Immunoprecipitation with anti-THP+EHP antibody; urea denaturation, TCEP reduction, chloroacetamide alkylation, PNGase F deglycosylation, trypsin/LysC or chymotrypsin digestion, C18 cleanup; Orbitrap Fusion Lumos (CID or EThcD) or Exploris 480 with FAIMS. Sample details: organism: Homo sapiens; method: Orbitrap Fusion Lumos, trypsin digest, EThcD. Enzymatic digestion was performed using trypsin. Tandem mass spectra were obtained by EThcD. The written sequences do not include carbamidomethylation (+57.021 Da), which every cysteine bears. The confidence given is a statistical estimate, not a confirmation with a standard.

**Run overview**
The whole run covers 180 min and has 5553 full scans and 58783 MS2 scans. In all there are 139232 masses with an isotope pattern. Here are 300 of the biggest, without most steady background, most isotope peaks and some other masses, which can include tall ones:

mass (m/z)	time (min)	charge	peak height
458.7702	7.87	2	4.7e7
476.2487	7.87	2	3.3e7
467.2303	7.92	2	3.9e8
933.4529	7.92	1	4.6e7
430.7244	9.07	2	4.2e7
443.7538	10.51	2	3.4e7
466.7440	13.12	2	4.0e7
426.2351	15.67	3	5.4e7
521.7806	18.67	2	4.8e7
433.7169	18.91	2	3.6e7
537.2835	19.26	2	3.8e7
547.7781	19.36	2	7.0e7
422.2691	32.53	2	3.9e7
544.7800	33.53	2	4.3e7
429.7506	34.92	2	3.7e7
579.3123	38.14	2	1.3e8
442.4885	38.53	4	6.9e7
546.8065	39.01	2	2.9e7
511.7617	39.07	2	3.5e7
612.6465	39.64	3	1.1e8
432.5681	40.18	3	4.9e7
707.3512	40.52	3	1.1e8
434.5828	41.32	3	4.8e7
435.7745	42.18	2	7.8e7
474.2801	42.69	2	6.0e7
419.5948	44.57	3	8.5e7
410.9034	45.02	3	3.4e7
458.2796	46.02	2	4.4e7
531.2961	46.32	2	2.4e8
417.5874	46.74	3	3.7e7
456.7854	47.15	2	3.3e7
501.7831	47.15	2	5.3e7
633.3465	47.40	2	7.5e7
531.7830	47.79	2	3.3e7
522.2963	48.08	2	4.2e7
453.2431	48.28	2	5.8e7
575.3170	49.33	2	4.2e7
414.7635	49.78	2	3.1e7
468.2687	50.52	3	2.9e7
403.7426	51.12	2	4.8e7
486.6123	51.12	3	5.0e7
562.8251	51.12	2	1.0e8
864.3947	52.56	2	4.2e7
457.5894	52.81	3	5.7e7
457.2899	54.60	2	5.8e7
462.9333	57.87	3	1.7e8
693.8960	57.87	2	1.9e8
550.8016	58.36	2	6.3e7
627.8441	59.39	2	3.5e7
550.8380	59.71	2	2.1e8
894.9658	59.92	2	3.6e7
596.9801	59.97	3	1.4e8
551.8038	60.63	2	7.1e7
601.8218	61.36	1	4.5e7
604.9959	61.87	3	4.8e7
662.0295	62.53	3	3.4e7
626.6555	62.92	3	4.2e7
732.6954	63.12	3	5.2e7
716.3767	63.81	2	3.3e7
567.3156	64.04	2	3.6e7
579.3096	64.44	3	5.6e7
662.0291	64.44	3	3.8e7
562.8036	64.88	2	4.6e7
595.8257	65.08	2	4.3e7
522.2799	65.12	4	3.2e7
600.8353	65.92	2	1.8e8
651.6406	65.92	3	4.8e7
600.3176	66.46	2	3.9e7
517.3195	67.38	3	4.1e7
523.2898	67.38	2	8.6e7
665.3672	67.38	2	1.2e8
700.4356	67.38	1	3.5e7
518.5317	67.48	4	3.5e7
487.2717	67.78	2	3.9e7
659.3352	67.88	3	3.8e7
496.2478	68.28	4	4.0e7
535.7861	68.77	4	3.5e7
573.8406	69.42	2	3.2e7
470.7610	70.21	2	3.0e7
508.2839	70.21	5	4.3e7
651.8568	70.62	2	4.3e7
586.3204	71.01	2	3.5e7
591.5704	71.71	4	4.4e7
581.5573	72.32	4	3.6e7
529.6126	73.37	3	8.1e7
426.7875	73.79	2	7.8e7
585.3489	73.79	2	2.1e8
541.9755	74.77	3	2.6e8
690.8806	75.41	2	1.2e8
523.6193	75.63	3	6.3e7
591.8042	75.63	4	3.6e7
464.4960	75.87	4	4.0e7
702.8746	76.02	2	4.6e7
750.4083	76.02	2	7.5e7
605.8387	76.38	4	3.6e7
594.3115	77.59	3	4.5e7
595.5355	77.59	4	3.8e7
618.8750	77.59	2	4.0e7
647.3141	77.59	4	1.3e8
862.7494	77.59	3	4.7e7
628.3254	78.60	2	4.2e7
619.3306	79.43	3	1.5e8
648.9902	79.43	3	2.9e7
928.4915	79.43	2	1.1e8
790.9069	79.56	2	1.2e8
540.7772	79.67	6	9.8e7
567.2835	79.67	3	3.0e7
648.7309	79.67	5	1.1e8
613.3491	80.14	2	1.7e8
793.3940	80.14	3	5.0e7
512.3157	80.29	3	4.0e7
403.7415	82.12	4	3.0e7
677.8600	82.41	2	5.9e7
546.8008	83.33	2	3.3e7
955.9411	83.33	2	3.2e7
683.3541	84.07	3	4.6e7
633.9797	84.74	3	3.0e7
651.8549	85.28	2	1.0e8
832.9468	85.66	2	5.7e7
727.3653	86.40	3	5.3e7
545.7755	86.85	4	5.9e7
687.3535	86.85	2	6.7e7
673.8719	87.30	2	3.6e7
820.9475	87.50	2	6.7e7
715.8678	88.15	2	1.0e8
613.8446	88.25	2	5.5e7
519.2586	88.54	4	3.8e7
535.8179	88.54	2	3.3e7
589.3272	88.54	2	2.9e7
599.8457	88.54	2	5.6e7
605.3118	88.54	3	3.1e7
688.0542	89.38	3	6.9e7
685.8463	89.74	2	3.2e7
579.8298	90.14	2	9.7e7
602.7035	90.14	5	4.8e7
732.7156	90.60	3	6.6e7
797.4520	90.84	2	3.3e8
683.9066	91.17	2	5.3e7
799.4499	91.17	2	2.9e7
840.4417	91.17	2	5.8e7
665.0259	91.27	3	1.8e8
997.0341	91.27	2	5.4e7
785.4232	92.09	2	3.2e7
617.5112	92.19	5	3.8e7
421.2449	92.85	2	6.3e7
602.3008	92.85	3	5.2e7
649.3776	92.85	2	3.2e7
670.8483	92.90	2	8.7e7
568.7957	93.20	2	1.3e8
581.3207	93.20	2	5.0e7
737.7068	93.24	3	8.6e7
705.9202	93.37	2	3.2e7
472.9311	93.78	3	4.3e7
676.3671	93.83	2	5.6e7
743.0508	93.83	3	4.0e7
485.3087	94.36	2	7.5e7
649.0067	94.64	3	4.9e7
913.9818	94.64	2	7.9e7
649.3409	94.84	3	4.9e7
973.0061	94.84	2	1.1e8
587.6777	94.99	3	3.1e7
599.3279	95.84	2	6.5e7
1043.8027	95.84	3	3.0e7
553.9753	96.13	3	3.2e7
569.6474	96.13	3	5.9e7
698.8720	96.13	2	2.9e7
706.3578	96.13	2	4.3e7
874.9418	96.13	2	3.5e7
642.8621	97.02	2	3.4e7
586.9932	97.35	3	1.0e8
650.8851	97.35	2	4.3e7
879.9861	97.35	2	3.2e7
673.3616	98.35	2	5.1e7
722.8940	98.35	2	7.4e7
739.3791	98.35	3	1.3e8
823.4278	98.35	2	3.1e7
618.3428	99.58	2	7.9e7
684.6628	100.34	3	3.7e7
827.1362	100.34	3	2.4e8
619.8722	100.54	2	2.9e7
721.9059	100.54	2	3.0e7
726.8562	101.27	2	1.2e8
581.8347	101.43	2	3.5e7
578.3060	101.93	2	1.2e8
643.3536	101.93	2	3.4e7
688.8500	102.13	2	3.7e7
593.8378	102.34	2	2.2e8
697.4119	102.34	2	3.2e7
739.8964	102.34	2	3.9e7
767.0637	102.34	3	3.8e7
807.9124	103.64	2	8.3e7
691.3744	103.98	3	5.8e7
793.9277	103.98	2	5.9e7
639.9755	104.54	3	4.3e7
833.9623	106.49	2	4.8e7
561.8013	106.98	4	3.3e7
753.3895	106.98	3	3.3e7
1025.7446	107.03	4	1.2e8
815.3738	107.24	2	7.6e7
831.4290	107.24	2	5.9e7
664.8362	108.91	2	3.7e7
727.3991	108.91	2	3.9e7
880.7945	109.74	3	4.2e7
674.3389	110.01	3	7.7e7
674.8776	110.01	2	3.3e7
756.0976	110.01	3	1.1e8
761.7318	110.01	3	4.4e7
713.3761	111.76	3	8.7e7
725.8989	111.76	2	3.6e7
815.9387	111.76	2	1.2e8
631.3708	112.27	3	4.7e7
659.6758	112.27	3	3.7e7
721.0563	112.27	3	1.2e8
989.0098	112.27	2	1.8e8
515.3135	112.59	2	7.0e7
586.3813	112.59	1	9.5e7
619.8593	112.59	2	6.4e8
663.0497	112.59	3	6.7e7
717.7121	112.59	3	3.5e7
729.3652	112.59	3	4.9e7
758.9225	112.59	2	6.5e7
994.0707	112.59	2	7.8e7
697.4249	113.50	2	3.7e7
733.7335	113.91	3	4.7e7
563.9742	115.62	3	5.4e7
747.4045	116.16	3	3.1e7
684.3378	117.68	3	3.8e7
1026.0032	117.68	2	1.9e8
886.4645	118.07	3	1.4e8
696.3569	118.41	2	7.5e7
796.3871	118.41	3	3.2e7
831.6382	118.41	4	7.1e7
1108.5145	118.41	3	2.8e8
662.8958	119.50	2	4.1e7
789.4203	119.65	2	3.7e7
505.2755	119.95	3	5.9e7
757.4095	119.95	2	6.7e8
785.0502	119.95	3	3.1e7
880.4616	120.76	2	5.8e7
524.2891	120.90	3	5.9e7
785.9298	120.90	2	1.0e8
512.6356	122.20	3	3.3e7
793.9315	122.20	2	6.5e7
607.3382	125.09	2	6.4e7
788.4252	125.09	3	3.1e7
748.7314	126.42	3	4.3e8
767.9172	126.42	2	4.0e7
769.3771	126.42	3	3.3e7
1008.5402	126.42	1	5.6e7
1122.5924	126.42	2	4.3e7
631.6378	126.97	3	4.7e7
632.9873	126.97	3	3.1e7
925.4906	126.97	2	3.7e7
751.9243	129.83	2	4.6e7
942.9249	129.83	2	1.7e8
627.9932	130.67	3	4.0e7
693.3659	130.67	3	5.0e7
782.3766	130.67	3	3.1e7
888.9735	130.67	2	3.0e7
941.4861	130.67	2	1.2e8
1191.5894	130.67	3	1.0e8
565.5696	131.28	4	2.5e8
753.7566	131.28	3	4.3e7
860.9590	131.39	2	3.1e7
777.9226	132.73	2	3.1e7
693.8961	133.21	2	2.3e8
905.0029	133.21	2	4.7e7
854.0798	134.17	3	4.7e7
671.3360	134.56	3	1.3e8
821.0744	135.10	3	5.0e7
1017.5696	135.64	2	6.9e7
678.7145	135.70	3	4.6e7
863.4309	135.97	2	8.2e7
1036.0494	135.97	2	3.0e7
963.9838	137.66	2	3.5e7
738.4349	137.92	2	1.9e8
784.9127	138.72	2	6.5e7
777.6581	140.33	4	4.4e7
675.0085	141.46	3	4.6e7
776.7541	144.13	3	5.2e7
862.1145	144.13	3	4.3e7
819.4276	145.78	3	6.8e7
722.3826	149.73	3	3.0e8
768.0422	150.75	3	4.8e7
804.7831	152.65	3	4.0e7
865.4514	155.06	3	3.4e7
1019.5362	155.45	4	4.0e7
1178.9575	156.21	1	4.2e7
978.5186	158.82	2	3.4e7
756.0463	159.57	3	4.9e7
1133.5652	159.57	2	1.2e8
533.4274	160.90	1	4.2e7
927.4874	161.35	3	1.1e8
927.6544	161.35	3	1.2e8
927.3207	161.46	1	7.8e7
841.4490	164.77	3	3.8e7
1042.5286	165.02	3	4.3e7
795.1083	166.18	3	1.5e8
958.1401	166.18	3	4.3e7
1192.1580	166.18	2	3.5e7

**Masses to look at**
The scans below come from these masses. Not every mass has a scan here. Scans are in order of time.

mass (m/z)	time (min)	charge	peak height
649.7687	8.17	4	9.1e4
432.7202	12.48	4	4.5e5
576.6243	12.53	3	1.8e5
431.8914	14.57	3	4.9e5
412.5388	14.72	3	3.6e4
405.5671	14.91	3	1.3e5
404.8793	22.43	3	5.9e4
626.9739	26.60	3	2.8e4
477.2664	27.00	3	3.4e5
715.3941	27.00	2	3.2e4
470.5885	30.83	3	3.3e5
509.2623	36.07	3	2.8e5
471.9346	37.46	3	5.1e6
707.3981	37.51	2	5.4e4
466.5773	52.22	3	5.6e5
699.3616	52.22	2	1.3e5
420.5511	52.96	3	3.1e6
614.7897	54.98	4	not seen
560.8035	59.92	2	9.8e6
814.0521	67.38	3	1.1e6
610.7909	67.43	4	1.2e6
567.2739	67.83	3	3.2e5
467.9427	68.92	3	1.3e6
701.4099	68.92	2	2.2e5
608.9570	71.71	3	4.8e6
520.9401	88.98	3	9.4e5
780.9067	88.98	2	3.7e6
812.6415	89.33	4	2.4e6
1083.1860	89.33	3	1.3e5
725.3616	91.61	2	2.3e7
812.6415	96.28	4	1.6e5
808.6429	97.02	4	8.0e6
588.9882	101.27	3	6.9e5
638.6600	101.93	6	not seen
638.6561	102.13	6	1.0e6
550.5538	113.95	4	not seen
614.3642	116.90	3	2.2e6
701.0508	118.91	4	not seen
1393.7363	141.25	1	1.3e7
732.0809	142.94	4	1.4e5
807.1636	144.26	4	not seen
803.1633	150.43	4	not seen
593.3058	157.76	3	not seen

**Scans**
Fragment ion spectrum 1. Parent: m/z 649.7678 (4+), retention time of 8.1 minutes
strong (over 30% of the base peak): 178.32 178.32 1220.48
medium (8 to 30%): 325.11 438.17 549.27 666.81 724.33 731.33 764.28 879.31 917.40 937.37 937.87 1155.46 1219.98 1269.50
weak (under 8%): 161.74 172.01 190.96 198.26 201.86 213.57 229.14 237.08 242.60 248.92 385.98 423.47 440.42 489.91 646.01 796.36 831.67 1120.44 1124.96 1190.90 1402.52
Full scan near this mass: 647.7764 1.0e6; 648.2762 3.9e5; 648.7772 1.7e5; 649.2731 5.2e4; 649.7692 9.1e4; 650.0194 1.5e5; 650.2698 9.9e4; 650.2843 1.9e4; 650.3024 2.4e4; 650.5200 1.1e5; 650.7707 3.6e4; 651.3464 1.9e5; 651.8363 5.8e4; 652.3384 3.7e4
First choice: SEDHYDDEQEHGGGGSRHPMAER 0.99
Peaks accounted for: 549.27 [y10 2+] | 724.33 [z6] | 666.81 [z13 2+] | 731.33 [z14 2+] | 917.40 [z17 2+] | 1124.96 [z20 2+] | 831.67 [z22 3+] | 764.28 [c6] | 879.31 [c7] | 1402.52 [c11] | 937.37 [c17 2+] | 1155.46 [c21 2+] | 1219.98 [c22 2+] | 937.87 [c17 2+ M+1]

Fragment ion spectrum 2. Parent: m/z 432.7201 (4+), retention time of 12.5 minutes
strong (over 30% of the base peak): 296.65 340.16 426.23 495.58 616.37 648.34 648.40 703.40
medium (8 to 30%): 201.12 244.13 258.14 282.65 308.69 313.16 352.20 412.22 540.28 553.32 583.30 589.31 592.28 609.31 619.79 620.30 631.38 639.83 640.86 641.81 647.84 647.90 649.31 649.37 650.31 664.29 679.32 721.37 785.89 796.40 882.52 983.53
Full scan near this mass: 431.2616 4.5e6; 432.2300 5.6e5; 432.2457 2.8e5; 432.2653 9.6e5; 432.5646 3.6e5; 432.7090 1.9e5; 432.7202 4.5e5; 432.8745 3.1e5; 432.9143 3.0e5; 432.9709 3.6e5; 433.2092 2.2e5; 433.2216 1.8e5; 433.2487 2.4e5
First choice: SGVVSAISSHHQPHER 0.90
Peaks accounted for: 495.58 [y13 3+] | 650.31 [z5] | 641.81 [z11 2+] | 244.13 [b3] | 631.38 [c7] | 540.28 [c11 2+] | 721.37 [c14 2+] | 785.89 [c15 2+] | 649.31 [y5-NH3] | 412.22 [b5-H2O]

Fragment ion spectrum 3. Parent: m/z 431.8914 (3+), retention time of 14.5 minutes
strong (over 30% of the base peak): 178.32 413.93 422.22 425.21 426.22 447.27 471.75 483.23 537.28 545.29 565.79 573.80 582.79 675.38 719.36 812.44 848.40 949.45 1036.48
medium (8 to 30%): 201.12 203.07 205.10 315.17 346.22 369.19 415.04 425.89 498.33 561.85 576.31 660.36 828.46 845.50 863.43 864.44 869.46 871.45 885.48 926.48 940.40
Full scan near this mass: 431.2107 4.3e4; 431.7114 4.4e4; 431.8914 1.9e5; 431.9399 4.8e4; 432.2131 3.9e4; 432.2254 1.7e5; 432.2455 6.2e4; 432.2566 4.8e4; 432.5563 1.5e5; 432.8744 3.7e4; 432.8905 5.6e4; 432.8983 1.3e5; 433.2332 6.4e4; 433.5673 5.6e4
First choice: FGFGGHVETSKK 0.99
Peaks accounted for: 828.46 [y7] | 885.48 [y8] | 471.75 [y9 2+] | 545.29 [y10 2+] | 573.80 [y11 2+] | 346.22 [z3] | 447.27 [z4] | 576.31 [z5] | 675.38 [z6] | 812.44 [z7] | 869.46 [z8] | 926.48 [z9] | 537.28 [z10 2+] | 565.79 [z11 2+] | 205.10 [b2] | 369.19 [c3] | 426.22 [c4] | 483.23 [c5] | 719.36 [c7] | 848.40 [c8] | 949.45 [c9] | 1036.48 [c10] | 582.79 [c11 2+] | 425.21 [c4-H] | 425.89 [precursor-H2O 3+]

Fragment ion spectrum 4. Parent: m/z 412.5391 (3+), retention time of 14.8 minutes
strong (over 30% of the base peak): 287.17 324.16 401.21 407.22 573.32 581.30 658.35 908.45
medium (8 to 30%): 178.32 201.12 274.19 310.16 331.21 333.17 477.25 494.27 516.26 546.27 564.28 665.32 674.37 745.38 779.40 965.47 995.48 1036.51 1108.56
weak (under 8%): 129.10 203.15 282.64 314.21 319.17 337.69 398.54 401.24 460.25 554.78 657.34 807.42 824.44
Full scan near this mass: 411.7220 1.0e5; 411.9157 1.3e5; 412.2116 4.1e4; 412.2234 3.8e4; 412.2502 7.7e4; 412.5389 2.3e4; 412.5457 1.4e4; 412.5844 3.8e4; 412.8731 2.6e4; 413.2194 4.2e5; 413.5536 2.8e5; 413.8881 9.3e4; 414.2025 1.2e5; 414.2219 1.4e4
First choice: GFGIREENGEK 0.45 / GFGLREENGEK 0.15
Peaks accounted for under the best match: 516.26 [y9 2+] | 129.10 [y1-H2O]
Further peaks fit a co-eluting peptide: KGAGYSTPESLK, 3+, precursor 413.22. Ions: 477.25 [b5] | 564.28 [b6] | 573.32 [y5] | 665.32 [b7] | 674.37 [y6]

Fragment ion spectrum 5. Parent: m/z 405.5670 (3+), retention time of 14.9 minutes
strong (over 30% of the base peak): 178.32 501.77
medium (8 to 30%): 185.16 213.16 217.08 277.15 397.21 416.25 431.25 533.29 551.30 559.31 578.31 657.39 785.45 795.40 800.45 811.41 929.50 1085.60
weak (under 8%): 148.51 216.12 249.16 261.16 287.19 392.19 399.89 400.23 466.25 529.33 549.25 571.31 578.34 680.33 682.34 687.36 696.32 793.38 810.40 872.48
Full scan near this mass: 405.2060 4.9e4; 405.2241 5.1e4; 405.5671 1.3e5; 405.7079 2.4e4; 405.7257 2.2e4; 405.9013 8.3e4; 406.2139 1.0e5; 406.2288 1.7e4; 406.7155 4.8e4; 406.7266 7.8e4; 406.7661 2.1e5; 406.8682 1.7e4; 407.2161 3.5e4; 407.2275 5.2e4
First choice: LVADLQQSGRK 0.99
Peaks accounted for: 466.25 [y8 2+] | 501.77 [y9 2+] | 551.30 [y10 2+] | 287.19 [z2] | 431.25 [z4] | 559.31 [z5] | 687.36 [z6] | 800.45 [z7] | 213.16 [b2] | 416.25 [c4] | 529.33 [c5] | 657.39 [c6] | 785.45 [c7] | 872.48 [c8] | 929.50 [c9] | 1085.60 [c10] | 400.23 [y7-NH3 2+] | 185.16 [a2] | 399.89 [precursor-NH3 3+]

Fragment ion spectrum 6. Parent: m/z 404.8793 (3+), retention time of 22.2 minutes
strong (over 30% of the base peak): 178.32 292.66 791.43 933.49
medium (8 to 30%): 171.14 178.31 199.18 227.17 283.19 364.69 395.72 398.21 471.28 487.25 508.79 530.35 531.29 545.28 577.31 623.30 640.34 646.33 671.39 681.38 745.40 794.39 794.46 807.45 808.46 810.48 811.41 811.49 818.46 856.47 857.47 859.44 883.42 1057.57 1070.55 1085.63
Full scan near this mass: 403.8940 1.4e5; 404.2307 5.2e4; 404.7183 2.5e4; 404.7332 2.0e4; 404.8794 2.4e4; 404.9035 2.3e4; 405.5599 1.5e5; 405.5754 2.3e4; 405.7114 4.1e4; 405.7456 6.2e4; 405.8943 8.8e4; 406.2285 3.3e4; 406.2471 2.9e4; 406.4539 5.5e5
First choice: GHVTLDDQSLK 0.60
Peaks accounted for: 623.30 [b6] | 640.34 [c6] | 883.42 [c8]

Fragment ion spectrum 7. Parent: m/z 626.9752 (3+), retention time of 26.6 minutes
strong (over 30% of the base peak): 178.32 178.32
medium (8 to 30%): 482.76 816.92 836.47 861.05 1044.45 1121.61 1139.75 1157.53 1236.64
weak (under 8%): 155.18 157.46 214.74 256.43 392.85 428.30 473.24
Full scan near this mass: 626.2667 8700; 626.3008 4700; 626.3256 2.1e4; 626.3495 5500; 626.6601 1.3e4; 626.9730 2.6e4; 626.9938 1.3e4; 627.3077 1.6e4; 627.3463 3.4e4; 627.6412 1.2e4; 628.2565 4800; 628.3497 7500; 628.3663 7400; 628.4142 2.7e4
First choice: NAAQAIHLREDDSEPGR 0.90
Peaks accounted for: 1044.45 [z9] | 1157.53 [z10] | 473.24 [c5] | 836.47 [c8] | 1121.61 [c10] | 1236.64 [c11]

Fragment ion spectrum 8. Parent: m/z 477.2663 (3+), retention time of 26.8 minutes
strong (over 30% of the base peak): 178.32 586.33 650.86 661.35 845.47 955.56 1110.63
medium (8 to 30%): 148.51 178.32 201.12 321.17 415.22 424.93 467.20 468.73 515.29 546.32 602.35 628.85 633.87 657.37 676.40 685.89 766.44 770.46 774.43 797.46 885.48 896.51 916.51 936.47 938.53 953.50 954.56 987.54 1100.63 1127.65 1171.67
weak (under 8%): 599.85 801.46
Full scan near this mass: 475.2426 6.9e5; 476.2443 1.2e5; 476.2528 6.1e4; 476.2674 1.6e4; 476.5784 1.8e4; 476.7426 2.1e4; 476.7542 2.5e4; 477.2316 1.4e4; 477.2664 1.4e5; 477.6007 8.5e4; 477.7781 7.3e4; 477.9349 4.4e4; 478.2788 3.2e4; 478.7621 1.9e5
First choice: M[Oxidation]RKPDLAAAIAEK 0.99
Peaks accounted for: 602.35 [y6] | 515.29 [z5] | 586.33 [z6] | 657.37 [z7] | 770.46 [z8] | 885.48 [z9] | 1110.63 [z11] | 633.87 [z12 2+] | 321.17 [c2] | 546.32 [c4] | 661.35 [c5] | 774.43 [c6] | 845.47 [c7] | 916.51 [c8] | 987.54 [c9] | 1100.63 [c10] | 1171.67 [c11] | 650.86 [c12 2+]

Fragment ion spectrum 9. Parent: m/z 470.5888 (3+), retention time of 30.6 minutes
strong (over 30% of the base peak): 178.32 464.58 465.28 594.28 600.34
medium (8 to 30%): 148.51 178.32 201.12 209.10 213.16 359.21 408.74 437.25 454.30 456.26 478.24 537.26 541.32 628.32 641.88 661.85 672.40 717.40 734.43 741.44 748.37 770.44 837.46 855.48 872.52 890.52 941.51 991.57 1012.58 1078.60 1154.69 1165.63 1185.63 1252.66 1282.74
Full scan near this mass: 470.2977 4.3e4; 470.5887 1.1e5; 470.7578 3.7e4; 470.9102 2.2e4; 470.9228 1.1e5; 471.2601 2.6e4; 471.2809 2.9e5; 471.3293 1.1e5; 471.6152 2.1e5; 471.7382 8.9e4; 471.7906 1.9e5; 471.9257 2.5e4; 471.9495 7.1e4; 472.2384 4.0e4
First choice: AHNIPIAVGTSSSR 0.99
Peaks accounted for: 537.26 [y5] | 594.28 [y6] | 748.37 [z8] | 1185.63 [z12] | 661.85 [z13 2+] | 209.10 [b2] | 717.40 [b7] | 359.21 [b7 2+] | 408.74 [b8 2+] | 437.25 [b9 2+] | 734.43 [c7] | 890.52 [c9] | 991.57 [c10] | 1078.60 [c11] | 1165.63 [c12] | 1252.66 [c13] | 855.48 [b9-H2O] | 464.58 [precursor-H2O 3+]

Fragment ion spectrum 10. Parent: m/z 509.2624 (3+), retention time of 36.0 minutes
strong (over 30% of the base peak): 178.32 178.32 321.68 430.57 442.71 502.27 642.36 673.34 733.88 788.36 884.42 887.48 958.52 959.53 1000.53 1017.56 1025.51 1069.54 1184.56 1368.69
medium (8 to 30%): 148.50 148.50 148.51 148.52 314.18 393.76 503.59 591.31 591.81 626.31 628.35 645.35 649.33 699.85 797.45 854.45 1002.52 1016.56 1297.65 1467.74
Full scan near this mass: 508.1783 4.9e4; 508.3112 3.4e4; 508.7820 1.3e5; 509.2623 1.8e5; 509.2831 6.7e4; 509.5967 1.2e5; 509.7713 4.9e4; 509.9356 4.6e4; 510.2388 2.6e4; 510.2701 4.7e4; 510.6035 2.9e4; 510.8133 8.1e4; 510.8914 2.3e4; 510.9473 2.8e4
First choice: VNDRNGDLPADIAR 0.75 / VNDRNGDIPADIAR 0.25
Peaks accounted for under the best match: 642.36 [y6] | 321.68 [y6 2+] | 854.45 [z8] | 1025.51 [z10] | 591.31 [z11 2+] | 884.42 [b8] | 442.71 [b8 2+] | 502.27 [c4] | 673.34 [c6] | 788.36 [c7] | 1069.54 [c10] | 1184.56 [c11] | 1297.65 [c12] | 649.33 [c12 2+] | 1368.69 [c13] | 503.59 [precursor-NH3 3+] | 591.81 [z11 2+ M+1]

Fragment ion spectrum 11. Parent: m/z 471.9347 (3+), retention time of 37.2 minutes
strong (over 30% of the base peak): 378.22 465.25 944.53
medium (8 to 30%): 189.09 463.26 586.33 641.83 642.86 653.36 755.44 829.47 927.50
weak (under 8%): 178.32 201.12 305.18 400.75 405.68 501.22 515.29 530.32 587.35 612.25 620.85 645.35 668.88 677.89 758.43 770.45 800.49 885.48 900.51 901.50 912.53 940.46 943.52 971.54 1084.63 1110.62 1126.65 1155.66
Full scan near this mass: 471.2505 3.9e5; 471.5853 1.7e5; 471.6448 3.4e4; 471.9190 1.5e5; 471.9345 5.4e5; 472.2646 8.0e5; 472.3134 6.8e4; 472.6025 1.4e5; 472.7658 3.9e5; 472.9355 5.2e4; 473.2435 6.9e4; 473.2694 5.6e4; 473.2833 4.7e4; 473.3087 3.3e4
Against scan 8, this peptide measures about 15.99 Da lighter. The peaks in common include scan 8's z5, z6, z8, z9 and z11. Moved by the same mass: that scan's c2 to 305.18, c4 to 530.32, c5 to 645.35, c6 to 758.43, c7 to 829.47.
First choice: MRKPDLAAAIAEK 0.99
Peaks accounted for: 901.50 [y9] | 1126.65 [y11] | 515.29 [z5] | 586.33 [z6] | 770.45 [z8] | 885.48 [z9] | 1110.62 [z11] | 305.18 [c2] | 530.32 [c4] | 645.35 [c5] | 758.43 [c6] | 829.47 [c7] | 900.51 [c8] | 971.54 [c9] | 1084.63 [c10] | 1155.66 [c11] | 642.86 [c12 2+]

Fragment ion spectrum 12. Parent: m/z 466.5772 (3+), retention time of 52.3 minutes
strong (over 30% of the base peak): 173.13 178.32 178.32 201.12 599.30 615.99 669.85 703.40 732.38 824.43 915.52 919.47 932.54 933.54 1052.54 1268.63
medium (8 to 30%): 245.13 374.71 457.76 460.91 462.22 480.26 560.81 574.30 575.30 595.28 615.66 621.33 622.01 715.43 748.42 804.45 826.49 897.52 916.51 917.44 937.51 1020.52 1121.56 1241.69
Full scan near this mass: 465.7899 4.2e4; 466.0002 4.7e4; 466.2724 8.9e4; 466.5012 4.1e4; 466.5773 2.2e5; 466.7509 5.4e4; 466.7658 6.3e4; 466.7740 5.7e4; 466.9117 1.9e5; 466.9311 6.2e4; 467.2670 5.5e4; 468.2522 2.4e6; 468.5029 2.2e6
First choice: SIEDLKTDTTFK 0.99
Peaks accounted for: 599.30 [y10 2+] | 480.26 [z4] | 595.28 [z5] | 824.43 [z7] | 937.51 [z8] | 1052.54 [z9] | 201.12 [b2] | 462.22 [c4] | 575.30 [c5] | 703.40 [c6] | 804.45 [c7] | 919.47 [c8] | 1020.52 [c9] | 1121.56 [c10] | 1268.63 [c11] | 173.13 [a2]

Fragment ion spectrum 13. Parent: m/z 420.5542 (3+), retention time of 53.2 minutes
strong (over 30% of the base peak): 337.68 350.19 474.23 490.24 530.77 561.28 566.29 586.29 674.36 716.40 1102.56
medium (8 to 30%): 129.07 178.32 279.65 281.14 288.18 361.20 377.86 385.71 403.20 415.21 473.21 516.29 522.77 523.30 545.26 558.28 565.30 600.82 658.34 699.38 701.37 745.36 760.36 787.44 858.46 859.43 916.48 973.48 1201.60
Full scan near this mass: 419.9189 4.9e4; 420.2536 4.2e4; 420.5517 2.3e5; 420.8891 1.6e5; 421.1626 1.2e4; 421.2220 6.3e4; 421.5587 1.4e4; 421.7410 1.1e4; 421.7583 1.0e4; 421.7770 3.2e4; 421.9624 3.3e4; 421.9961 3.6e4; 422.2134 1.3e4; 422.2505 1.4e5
First choice: NRDSILAEWR 0.99
Peaks accounted for: 361.20 [y2] | 490.24 [y3] | 561.28 [y4] | 281.14 [y4 2+] | 674.36 [y5] | 337.68 [y5 2+] | 787.44 [y6] | 545.26 [z4] | 658.34 [z5] | 858.46 [z7] | 973.48 [z8] | 565.30 [z9 2+] | 473.21 [b4] | 586.29 [b5] | 699.38 [b6] | 350.19 [b6 2+] | 385.71 [b7 2+] | 288.18 [c2] | 403.20 [c3] | 716.40 [c6] | 916.48 [c8] | 1102.56 [c9]

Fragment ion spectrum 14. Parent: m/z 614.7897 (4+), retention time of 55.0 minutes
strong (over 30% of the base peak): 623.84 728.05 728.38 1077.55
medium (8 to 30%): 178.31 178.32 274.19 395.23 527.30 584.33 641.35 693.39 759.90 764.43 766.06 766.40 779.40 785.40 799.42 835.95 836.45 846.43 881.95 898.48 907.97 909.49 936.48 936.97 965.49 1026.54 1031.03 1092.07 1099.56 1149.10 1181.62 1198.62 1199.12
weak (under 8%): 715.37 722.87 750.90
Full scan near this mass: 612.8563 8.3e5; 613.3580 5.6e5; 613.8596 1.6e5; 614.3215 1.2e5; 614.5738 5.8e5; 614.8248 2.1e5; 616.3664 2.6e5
First choice: TLEEIERDTNRDNFM[Oxidation]SAEAAK 0.60
Peaks accounted for: -

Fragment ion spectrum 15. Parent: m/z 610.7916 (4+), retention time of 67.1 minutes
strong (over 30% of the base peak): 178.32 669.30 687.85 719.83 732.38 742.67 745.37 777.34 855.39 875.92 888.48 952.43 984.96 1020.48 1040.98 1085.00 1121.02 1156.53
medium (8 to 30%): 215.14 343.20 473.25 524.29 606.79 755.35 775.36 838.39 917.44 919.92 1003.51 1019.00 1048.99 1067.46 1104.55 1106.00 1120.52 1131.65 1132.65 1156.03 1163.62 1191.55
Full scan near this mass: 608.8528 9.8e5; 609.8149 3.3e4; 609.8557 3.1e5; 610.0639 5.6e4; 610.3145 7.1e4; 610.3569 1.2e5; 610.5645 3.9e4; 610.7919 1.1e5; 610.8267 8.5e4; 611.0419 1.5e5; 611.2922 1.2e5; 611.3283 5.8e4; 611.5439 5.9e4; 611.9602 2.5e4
First choice: TLEEIERDTNRDNFMSAEAAK 0.99
Peaks accounted for: 1048.99 [y18 2+] | 742.67 [y19 3+] | 473.25 [z5] | 838.39 [z8] | 952.43 [z9] | 1067.46 [z10] | 669.30 [z12 2+] | 719.83 [z13 2+] | 777.34 [z14 2+] | 855.39 [z15 2+] | 919.92 [z16 2+] | 1040.98 [z18 2+] | 215.14 [b2] | 732.38 [c6] | 888.48 [c7] | 1003.51 [c8] | 1104.55 [c9] | 687.85 [c11 2+] | 745.37 [c12 2+] | 875.92 [c14 2+] | 984.96 [c16 2+] | 1020.48 [c17 2+] | 1085.00 [c18 2+] | 1120.52 [c19 2+] | 1156.03 [c20 2+] | 1121.02 [c19 2+ M+1] | 1156.53 [c20 2+ M+1]

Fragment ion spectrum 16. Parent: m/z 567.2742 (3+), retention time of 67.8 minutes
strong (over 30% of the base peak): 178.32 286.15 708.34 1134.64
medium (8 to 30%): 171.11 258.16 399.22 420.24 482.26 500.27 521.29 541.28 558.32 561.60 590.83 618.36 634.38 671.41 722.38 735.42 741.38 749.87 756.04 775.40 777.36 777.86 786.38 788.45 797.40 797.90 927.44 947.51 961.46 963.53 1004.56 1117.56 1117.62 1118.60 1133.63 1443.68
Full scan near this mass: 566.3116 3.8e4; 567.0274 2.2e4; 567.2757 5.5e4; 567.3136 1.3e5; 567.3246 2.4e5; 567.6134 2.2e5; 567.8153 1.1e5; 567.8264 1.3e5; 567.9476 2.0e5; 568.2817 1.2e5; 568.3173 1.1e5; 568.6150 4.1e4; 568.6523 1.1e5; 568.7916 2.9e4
First choice: CSPQELEANPAGALSR 0.60
Peaks accounted for: 558.32 [z6] | 541.28 [y11-NH3 2+] | 561.60 [precursor-NH3 3+]
Further peaks fit a co-eluting peptide: GLDITLTTTAK, 2+, precursor 567.32. Ions: 171.11 [b2] | 399.22 [b4] | 420.24 [y4] | 500.27 [b5] | 521.29 [y5] | 634.38 [y6] | 735.42 [y7] | 963.53 [y9]

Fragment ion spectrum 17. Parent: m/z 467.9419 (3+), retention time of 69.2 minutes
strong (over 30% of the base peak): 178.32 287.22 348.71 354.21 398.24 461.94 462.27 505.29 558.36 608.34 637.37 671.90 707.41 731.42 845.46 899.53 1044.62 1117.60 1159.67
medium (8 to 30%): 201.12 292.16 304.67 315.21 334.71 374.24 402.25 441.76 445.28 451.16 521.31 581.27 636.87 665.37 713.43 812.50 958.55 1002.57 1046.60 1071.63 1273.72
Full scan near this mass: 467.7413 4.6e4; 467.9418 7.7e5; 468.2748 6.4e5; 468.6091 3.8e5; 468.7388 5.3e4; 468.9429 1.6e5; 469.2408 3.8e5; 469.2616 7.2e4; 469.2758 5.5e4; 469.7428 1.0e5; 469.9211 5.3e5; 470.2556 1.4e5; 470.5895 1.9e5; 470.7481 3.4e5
First choice: QSVLLNKPFDLK 0.99
Peaks accounted for: 731.42 [z6] | 845.46 [z7] | 958.55 [z8] | 1071.63 [z9] | 445.28 [c4] | 558.36 [c5] | 1044.62 [c9] | 636.87 [c11 2+] | 637.37 [b6-H2O] | 505.29 [b9-H2O 2+] | 461.94 [precursor-H2O 3+] | 462.27 [precursor-H2O 3+ M+1]
Further peaks fit a co-eluting peptide: LRDTPIVSFINK, 3+, precursor 468.27. Ions: 374.24 [y3] | 521.31 [y4] | 608.34 [y5] | 707.41 [y6]

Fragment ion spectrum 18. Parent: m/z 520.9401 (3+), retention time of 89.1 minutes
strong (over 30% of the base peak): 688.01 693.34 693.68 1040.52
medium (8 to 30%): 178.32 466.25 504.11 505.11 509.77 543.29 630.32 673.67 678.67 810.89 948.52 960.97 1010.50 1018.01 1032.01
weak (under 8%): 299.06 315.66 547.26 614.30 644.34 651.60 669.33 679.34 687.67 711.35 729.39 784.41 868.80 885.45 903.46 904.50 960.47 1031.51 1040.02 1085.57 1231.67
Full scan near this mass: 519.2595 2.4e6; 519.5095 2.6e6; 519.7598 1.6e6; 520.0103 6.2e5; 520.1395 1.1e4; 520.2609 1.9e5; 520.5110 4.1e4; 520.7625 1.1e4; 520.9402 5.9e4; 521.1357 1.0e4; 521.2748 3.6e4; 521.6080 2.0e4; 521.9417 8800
First choice: MQLSSLTAVSPVDGR 0.99
Peaks accounted for: 543.29 [y5] | 630.32 [y6] | 315.66 [y6 2+] | 729.39 [y7] | 614.30 [z6] | 784.41 [z8] | 885.45 [z9] | 1085.57 [z11] | 547.26 [b5] | 948.52 [c9] | 1231.67 [c12]

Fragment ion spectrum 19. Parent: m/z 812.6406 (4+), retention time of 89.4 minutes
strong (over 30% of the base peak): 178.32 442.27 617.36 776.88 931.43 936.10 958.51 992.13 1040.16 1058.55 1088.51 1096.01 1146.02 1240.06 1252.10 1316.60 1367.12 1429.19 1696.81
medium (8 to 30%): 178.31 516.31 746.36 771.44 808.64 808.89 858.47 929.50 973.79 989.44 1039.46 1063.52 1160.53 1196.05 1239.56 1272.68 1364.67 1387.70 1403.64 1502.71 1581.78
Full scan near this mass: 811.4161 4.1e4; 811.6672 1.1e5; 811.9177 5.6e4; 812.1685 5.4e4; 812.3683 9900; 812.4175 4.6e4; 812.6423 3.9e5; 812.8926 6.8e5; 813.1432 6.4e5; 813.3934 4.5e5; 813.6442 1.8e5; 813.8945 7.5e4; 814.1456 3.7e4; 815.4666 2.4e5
First choice: SLGAIGTGPSAELTDHGDQSYTDLVKPEM[Oxidation]NK 0.99
Peaks accounted for: 1403.64 [y26 2+] | 936.10 [y26 3+] | 973.79 [y27 3+] | 746.36 [z6] | 958.51 [z8] | 776.88 [z13 2+] | 931.43 [z16 2+] | 1039.46 [z18 2+] | 1096.01 [z19 2+] | 1160.53 [z20 2+] | 1196.05 [z21 2+] | 1239.56 [z22 2+] | 1316.60 [z24 2+] | 1367.12 [z25 2+] | 992.13 [z28 3+] | 442.27 [b5] | 516.31 [c6] | 617.36 [c7] | 771.44 [c9] | 858.47 [c10] | 929.50 [c11] | 1058.55 [c12] | 1272.68 [c14] | 1387.70 [c15] | 1581.78 [c17] | 1696.81 [c18] | 1088.51 [c22 2+] | 1146.02 [c23 2+] | 1252.10 [c25 2+] | 1364.67 [c27 2+] | 1429.19 [c28 2+] | 1502.71 [c29 2+] | 1040.16 [c30 3+] | 1240.06 [z22 2+ M+1]

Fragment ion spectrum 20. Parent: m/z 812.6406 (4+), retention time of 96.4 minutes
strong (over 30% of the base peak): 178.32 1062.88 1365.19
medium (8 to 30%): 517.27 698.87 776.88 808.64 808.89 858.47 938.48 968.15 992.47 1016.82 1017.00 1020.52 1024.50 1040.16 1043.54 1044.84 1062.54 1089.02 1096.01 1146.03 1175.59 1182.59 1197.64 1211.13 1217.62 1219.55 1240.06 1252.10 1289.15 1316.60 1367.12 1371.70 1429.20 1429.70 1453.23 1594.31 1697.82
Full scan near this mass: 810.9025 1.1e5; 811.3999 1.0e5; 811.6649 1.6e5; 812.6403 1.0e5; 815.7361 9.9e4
Same precursor as scan 19, but 7 min later. Shared peaks include that scan's c23 2+, c25 2+, c28 2+, c30 3+, z13 2+, z19 2+, z24 2+ and z25 2+.
First choice: SLGAIGTGPSAELTDHGDQSYTDLVKPEM[Oxidation]NK 0.90
Peaks accounted for: 776.88 [z13 2+] | 1096.01 [z19 2+] | 1316.60 [z24 2+] | 1367.12 [z25 2+] | 858.47 [c10] | 1146.03 [c23 2+] | 1252.10 [c25 2+] | 1429.20 [c28 2+] | 1040.16 [c30 3+] | 1429.70 [c28 2+ M+1]

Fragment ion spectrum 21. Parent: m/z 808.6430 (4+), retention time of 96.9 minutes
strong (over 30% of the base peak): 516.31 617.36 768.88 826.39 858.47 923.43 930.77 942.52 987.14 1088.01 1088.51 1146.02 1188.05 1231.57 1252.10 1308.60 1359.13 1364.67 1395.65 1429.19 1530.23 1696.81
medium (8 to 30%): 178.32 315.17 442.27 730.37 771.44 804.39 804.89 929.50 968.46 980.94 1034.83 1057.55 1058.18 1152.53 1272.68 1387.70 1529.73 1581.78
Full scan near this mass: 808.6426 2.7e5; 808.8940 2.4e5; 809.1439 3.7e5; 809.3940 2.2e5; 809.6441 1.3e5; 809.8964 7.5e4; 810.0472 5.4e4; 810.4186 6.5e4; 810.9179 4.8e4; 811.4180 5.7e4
Compared with scan 19, the neutral mass is about 15.99 Da lighter. Recurring here: that scan's c15, c17, c18, c22 2+, c23 2+, c25 2+, c27 2+ and c28 2+. Moved by the same mass, divided by the ion's charge: scan 19's c30 3+ to 1034.83, y26 2+ to 1395.65, y26 3+ to 930.77, y27 3+ to 968.46, z6 to 730.37.
First choice: SLGAIGTGPSAELTDHGDQSYTDLVKPEMNK 0.99
Peaks accounted for: 1395.65 [y26 2+] | 930.77 [y26 3+] | 968.46 [y27 3+] | 730.37 [z6] | 942.52 [z8] | 1057.55 [z9] | 768.88 [z13 2+] | 826.39 [z14 2+] | 923.43 [z16 2+] | 980.94 [z17 2+] | 1088.01 [z19 2+] | 1152.53 [z20 2+] | 1188.05 [z21 2+] | 1231.57 [z22 2+] | 1308.60 [z24 2+] | 1359.13 [z25 2+] | 442.27 [b5] | 516.31 [c6] | 617.36 [c7] | 771.44 [c9] | 858.47 [c10] | 929.50 [c11] | 1272.68 [c14] | 1387.70 [c15] | 1581.78 [c17] | 1696.81 [c18] | 1088.51 [c22 2+] | 1146.02 [c23 2+] | 1252.10 [c25 2+] | 1364.67 [c27 2+] | 1429.19 [c28 2+] | 1034.83 [c30 3+]

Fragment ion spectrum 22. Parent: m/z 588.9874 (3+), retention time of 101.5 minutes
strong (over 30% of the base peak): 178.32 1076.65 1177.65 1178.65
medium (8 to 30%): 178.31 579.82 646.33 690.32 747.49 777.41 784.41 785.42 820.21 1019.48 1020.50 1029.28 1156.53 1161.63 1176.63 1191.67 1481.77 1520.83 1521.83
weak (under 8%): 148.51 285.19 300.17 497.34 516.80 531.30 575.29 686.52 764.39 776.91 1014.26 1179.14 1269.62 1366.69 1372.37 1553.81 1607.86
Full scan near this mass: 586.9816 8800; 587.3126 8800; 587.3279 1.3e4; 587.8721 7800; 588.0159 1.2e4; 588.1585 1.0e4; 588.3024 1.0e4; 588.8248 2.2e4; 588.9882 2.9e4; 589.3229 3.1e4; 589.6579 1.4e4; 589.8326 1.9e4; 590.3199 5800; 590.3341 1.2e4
First choice: VPALVLHSIEDDITSR 0.90 / VPALVLHSLEDDITSR 0.10
Peaks accounted for under the best match: 575.29 [z5] | 690.32 [z6] | 1019.48 [z9] | 1156.53 [z10] | 1269.62 [z11] | 1481.77 [z13] | 776.91 [z14 2+] | 285.19 [c3] | 497.34 [c5] | 747.49 [c7] | 1076.65 [c10] | 1191.67 [c11] | 1520.83 [c14] | 1607.86 [c15] | 1366.69 [y12-H2O] | 1553.81 [z14+H] | 777.41 [z14 2+ M+1] | 1521.83 [c14 M+1]

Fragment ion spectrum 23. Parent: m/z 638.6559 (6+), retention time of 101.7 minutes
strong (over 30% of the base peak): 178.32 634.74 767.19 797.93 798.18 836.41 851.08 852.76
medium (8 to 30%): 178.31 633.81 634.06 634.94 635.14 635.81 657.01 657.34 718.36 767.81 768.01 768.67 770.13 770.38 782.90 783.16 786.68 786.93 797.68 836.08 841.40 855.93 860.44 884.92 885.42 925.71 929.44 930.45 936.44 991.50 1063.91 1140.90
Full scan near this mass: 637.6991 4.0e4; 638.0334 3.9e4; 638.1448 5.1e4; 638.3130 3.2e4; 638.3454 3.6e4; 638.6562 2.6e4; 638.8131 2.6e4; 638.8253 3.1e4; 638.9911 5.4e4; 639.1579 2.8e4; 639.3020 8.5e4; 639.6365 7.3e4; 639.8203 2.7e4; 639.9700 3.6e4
First choice: QQHLDLTPLLGSDHIPADKPQFCQVDRNPPFDK 0.60
Peaks accounted for: 930.45 [z15 2+] | 657.01 [c18 3+] | 929.44 [y15-H2O 2+] | 718.36 [b6-NH3] | 635.81 [precursor-NH3 6+] | 657.34 [c18 3+ M+1]

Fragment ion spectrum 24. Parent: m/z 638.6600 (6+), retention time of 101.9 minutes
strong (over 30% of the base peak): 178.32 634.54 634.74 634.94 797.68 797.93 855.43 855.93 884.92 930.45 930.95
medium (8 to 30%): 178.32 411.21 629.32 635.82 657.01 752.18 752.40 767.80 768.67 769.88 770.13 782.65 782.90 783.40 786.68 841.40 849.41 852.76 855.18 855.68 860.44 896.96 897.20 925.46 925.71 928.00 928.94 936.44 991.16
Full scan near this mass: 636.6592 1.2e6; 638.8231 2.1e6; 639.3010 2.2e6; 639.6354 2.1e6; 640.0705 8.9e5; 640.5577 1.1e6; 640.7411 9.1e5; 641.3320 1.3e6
First choice: QQHLDLTPLLGSDHIPADKPQFCQVDRNPPFDK 0.60
Peaks accounted for: 930.45 [z15 2+] | 411.21 [c3] | 752.40 [c6] | 657.01 [c18 3+] | 991.16 [c26 3+] | 769.88 [b14-NH3 2+] | 635.82 [precursor-NH3 6+] | 930.95 [z15 2+ M+1]

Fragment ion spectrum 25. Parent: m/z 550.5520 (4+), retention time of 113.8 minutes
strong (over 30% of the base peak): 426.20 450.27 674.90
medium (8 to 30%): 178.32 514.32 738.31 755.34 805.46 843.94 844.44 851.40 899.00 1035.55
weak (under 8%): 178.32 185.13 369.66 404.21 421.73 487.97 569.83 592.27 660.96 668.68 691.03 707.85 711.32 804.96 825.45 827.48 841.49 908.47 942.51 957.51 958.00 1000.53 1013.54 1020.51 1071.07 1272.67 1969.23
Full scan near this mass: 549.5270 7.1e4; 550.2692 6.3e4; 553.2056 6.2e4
First choice: IADSMGYIPLPPSVVEQVRK 0.99
Peaks accounted for: 569.83 [y10 2+] | 674.90 [y12 2+] | 450.27 [y12 3+] | 487.97 [y13 3+] | 514.32 [z4] | 804.96 [z14 2+] | 899.00 [z16 2+] | 942.51 [z17 2+] | 185.13 [b2] | 738.31 [b7] | 851.40 [b8] | 404.21 [c4] | 592.27 [c6] | 755.34 [c7] | 1272.67 [c12] | 1035.55 [c19 2+] | 805.46 [z14 2+ M+1]

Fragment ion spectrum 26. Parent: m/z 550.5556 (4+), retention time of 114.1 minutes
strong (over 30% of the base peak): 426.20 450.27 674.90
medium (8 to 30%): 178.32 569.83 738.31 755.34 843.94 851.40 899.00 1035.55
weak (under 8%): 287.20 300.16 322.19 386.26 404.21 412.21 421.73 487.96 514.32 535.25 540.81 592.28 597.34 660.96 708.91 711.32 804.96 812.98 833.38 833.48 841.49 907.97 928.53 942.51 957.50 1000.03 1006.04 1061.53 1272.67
The same precursor as scan 25 and at about the same time. The peaks in common include scan 25's y10 2+, y12 2+, y12 3+, y13 3+, z4, z14 2+, z16 2+ and z17 2+.
First choice: IADSMGYIPLPPSVVEQVRK 0.90
Peaks accounted for: 569.83 [y10 2+] | 674.90 [y12 2+] | 450.27 [y12 3+] | 487.96 [y13 3+] | 812.98 [y14 2+] | 287.20 [z2] | 386.26 [z3] | 514.32 [z4] | 322.19 [z5 2+] | 928.53 [z8] | 804.96 [z14 2+] | 833.48 [z15 2+] | 899.00 [z16 2+] | 942.51 [z17 2+] | 1000.03 [z18 2+] | 300.16 [b3] | 738.31 [b7] | 851.40 [b8] | 1061.53 [b10] | 404.21 [c4] | 535.25 [c5] | 592.28 [c6] | 755.34 [c7] | 1272.67 [c12] | 1035.55 [c19 2+] | 833.38 [b8-H2O]

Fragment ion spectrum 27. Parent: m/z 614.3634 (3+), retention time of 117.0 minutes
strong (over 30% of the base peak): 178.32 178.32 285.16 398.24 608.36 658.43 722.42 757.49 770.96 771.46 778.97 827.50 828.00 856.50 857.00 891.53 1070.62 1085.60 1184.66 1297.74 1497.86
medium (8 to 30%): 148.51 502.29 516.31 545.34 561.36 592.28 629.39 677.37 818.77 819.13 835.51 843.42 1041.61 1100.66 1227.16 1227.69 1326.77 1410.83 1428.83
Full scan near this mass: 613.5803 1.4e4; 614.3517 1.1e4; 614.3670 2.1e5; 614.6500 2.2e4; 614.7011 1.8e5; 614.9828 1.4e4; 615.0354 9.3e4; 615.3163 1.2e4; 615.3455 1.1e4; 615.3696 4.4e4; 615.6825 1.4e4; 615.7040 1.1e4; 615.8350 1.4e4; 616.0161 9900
First choice: NGLITLKDPTNILSTIK 0.99
Peaks accounted for: 561.36 [y5] | 722.42 [y13 2+] | 778.97 [y14 2+] | 835.51 [y15 2+] | 545.34 [z5] | 658.43 [z6] | 1085.60 [z10] | 1326.77 [z12] | 770.96 [z14 2+] | 827.50 [z15 2+] | 285.16 [b3] | 398.24 [b4] | 516.31 [c5] | 629.39 [c6] | 757.49 [c7] | 1070.62 [c10] | 1184.66 [c11] | 1297.74 [c12] | 1410.83 [c13] | 1497.86 [c14] | 856.50 [c16 2+] | 771.46 [y7-NH3] | 1428.83 [z13+H] | 608.36 [precursor-H2O 3+] | 828.00 [z15 2+ M+1] | 857.00 [c16 2+ M+1]

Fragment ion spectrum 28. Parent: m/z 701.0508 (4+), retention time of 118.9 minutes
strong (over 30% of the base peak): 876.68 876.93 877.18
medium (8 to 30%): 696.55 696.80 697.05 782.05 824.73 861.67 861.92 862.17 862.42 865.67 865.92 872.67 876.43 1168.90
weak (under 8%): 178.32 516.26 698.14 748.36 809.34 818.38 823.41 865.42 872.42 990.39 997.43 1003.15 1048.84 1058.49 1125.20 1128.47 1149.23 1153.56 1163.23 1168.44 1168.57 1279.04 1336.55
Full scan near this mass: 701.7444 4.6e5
First choice: EDFEDRDDENWLCHTLYFPGDK 0.90
Peaks accounted for: 823.41 [z7] | 997.43 [z16 2+] | 809.34 [c6] | 1168.44 [c9] | 990.39 [c15 2+] | 1128.47 [c17 2+] | 696.55 [precursor-H2O 4+] | 696.80 [precursor-NH3 4+] | 697.05 [precursor-NH3 4+ M+1]

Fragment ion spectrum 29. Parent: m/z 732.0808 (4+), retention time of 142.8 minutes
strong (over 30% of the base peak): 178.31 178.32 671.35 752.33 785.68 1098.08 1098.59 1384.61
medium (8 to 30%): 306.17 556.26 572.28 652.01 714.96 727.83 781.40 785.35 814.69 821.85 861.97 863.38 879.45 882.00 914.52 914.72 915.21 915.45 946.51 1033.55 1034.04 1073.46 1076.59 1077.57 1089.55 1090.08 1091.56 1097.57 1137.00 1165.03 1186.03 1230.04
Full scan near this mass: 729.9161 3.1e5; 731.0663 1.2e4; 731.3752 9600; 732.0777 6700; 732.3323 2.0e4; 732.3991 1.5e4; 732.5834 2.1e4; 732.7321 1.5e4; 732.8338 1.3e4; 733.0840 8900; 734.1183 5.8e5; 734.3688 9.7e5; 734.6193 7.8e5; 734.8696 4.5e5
First choice: RYPAFEDFHGM[Oxidation]EECIDQIVSYFR 0.90
Peaks accounted for: 572.28 [y4] | 671.35 [y5] | 306.17 [z2] | 556.26 [z4] | 1073.46 [z17 2+] | 752.33 [b18 3+] | 785.35 [b19 3+] | 781.40 [c6] | 1384.61 [c11] | 821.85 [c13 2+] | 1186.03 [c19 2+] | 1137.00 [y18-H2O 2+] | 727.83 [precursor-NH3 4+] | 785.68 [b19 3+ M+1]

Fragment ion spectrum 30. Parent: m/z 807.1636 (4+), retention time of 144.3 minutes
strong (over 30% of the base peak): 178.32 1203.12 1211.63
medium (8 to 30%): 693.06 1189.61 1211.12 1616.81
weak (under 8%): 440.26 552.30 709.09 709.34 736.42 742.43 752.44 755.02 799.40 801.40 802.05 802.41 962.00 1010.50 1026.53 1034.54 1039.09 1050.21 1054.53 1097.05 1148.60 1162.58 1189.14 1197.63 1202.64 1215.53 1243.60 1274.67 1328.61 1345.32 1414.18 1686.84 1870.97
First choice: M[Oxidation]ISSQEVGTLITALGCGIGRDEYNIDKLR 0.60
Peaks accounted for: 742.43 [z6] | 1034.54 [z8] | 1097.05 [c21 2+] | 1414.18 [c26 2+]

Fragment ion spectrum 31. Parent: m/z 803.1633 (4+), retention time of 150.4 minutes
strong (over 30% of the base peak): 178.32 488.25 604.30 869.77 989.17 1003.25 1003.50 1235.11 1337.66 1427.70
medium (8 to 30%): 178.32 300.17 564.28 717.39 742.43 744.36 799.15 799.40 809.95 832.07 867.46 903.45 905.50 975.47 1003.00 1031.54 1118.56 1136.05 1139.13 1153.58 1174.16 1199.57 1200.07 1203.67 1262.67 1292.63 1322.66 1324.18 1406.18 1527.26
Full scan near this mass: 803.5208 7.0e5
First choice: MISSQEVGTLITALGCGIGRDEYNIDKLR 0.60
Peaks accounted for: 989.17 [y27 3+] | 742.43 [z6] | 905.50 [z7] | 1324.18 [z24 2+] | 564.28 [c5] | 1031.54 [c20 2+] | 1153.58 [c22 2+] | 1235.11 [c23 2+] | 1406.18 [c26 2+] | 1136.05 [b22-H2O 2+]

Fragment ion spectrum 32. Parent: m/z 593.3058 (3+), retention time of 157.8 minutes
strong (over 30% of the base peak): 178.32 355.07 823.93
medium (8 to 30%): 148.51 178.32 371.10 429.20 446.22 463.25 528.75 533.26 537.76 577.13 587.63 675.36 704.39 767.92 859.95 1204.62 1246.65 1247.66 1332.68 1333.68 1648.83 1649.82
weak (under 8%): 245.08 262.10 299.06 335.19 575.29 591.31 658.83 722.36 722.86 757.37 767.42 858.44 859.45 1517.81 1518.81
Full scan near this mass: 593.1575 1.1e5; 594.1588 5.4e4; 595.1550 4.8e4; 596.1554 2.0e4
First choice: DEAISQLMSVIQGATSK 0.99
Peaks accounted for: 335.19 [y3] | 463.25 [y5] | 591.31 [y6] | 704.39 [y7] | 675.36 [y13 2+] | 767.42 [y15 2+] | 575.29 [z6] | 1246.65 [z12] | 1333.68 [z13] | 1517.81 [z15] | 823.93 [z16 2+] | 245.08 [b2] | 429.20 [b4] | 757.37 [b7] | 262.10 [c2] | 446.22 [c4] | 533.26 [c5] | 1204.62 [c11] | 1332.68 [c12] | 1648.83 [c16] | 1247.66 [z12+H] | 1518.81 [z15+H] | 587.63 [precursor-NH3 3+] | 1649.82 [c16 M+1]

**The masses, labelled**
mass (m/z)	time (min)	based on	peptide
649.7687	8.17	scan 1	SEDHYDDEQEHGGGGSRHPMAER
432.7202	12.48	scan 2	SGVVSAISSHHQPHER
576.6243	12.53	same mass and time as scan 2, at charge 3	SGVVSAISSHHQPHER
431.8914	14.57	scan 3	FGFGGHVETSKK
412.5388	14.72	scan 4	GFGIREENGEK (only a guess)
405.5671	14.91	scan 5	LVADLQQSGRK
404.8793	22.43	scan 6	GHVTLDDQSLK (uncertain)
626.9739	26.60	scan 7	NAAQAIHLREDDSEPGR
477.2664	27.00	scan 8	M[Oxidation]RKPDLAAAIAEK
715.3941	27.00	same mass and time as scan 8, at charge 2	M[Oxidation]RKPDLAAAIAEK
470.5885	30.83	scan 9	AHNIPIAVGTSSSR
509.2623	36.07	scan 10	VNDRNGDLPADIAR (I or L uncertain)
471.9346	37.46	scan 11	MRKPDLAAAIAEK
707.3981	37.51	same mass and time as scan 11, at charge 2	MRKPDLAAAIAEK
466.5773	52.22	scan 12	SIEDLKTDTTFK
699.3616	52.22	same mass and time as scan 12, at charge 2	SIEDLKTDTTFK
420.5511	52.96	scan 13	NRDSILAEWR
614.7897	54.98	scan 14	TLEEIERDTNRDNFM[Oxidation]SAEAAK (uncertain)
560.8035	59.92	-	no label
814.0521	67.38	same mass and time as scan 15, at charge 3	TLEEIERDTNRDNFMSAEAAK
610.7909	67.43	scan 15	TLEEIERDTNRDNFMSAEAAK
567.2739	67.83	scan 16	CSPQELEANPAGALSR (uncertain)
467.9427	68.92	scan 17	QSVLLNKPFDLK
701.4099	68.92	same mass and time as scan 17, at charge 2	QSVLLNKPFDLK
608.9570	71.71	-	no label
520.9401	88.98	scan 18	MQLSSLTAVSPVDGR
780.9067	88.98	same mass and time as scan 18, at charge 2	MQLSSLTAVSPVDGR
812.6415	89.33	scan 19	SLGAIGTGPSAELTDHGDQSYTDLVKPEM[Oxidation]NK
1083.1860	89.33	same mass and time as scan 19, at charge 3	SLGAIGTGPSAELTDHGDQSYTDLVKPEM[Oxidation]NK
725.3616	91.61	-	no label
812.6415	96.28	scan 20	SLGAIGTGPSAELTDHGDQSYTDLVKPEM[Oxidation]NK
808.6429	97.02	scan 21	SLGAIGTGPSAELTDHGDQSYTDLVKPEMNK
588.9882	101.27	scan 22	VPALVLHSIEDDITSR
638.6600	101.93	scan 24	QQHLDLTPLLGSDHIPADKPQFCQVDRNPPFDK (uncertain)
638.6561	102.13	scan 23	QQHLDLTPLLGSDHIPADKPQFCQVDRNPPFDK (uncertain)
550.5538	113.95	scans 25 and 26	IADSMGYIPLPPSVVEQVRK
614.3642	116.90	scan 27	NGLITLKDPTNILSTIK
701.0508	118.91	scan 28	EDFEDRDDENWLCHTLYFPGDK
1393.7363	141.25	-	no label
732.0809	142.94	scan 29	RYPAFEDFHGM[Oxidation]EECIDQIVSYFR
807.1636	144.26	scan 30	M[Oxidation]ISSQEVGTLITALGCGIGRDEYNIDKLR (uncertain)
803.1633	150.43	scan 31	MISSQEVGTLITALGCGIGRDEYNIDKLR (uncertain)
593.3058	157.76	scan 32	DEAISQLMSVIQGATSK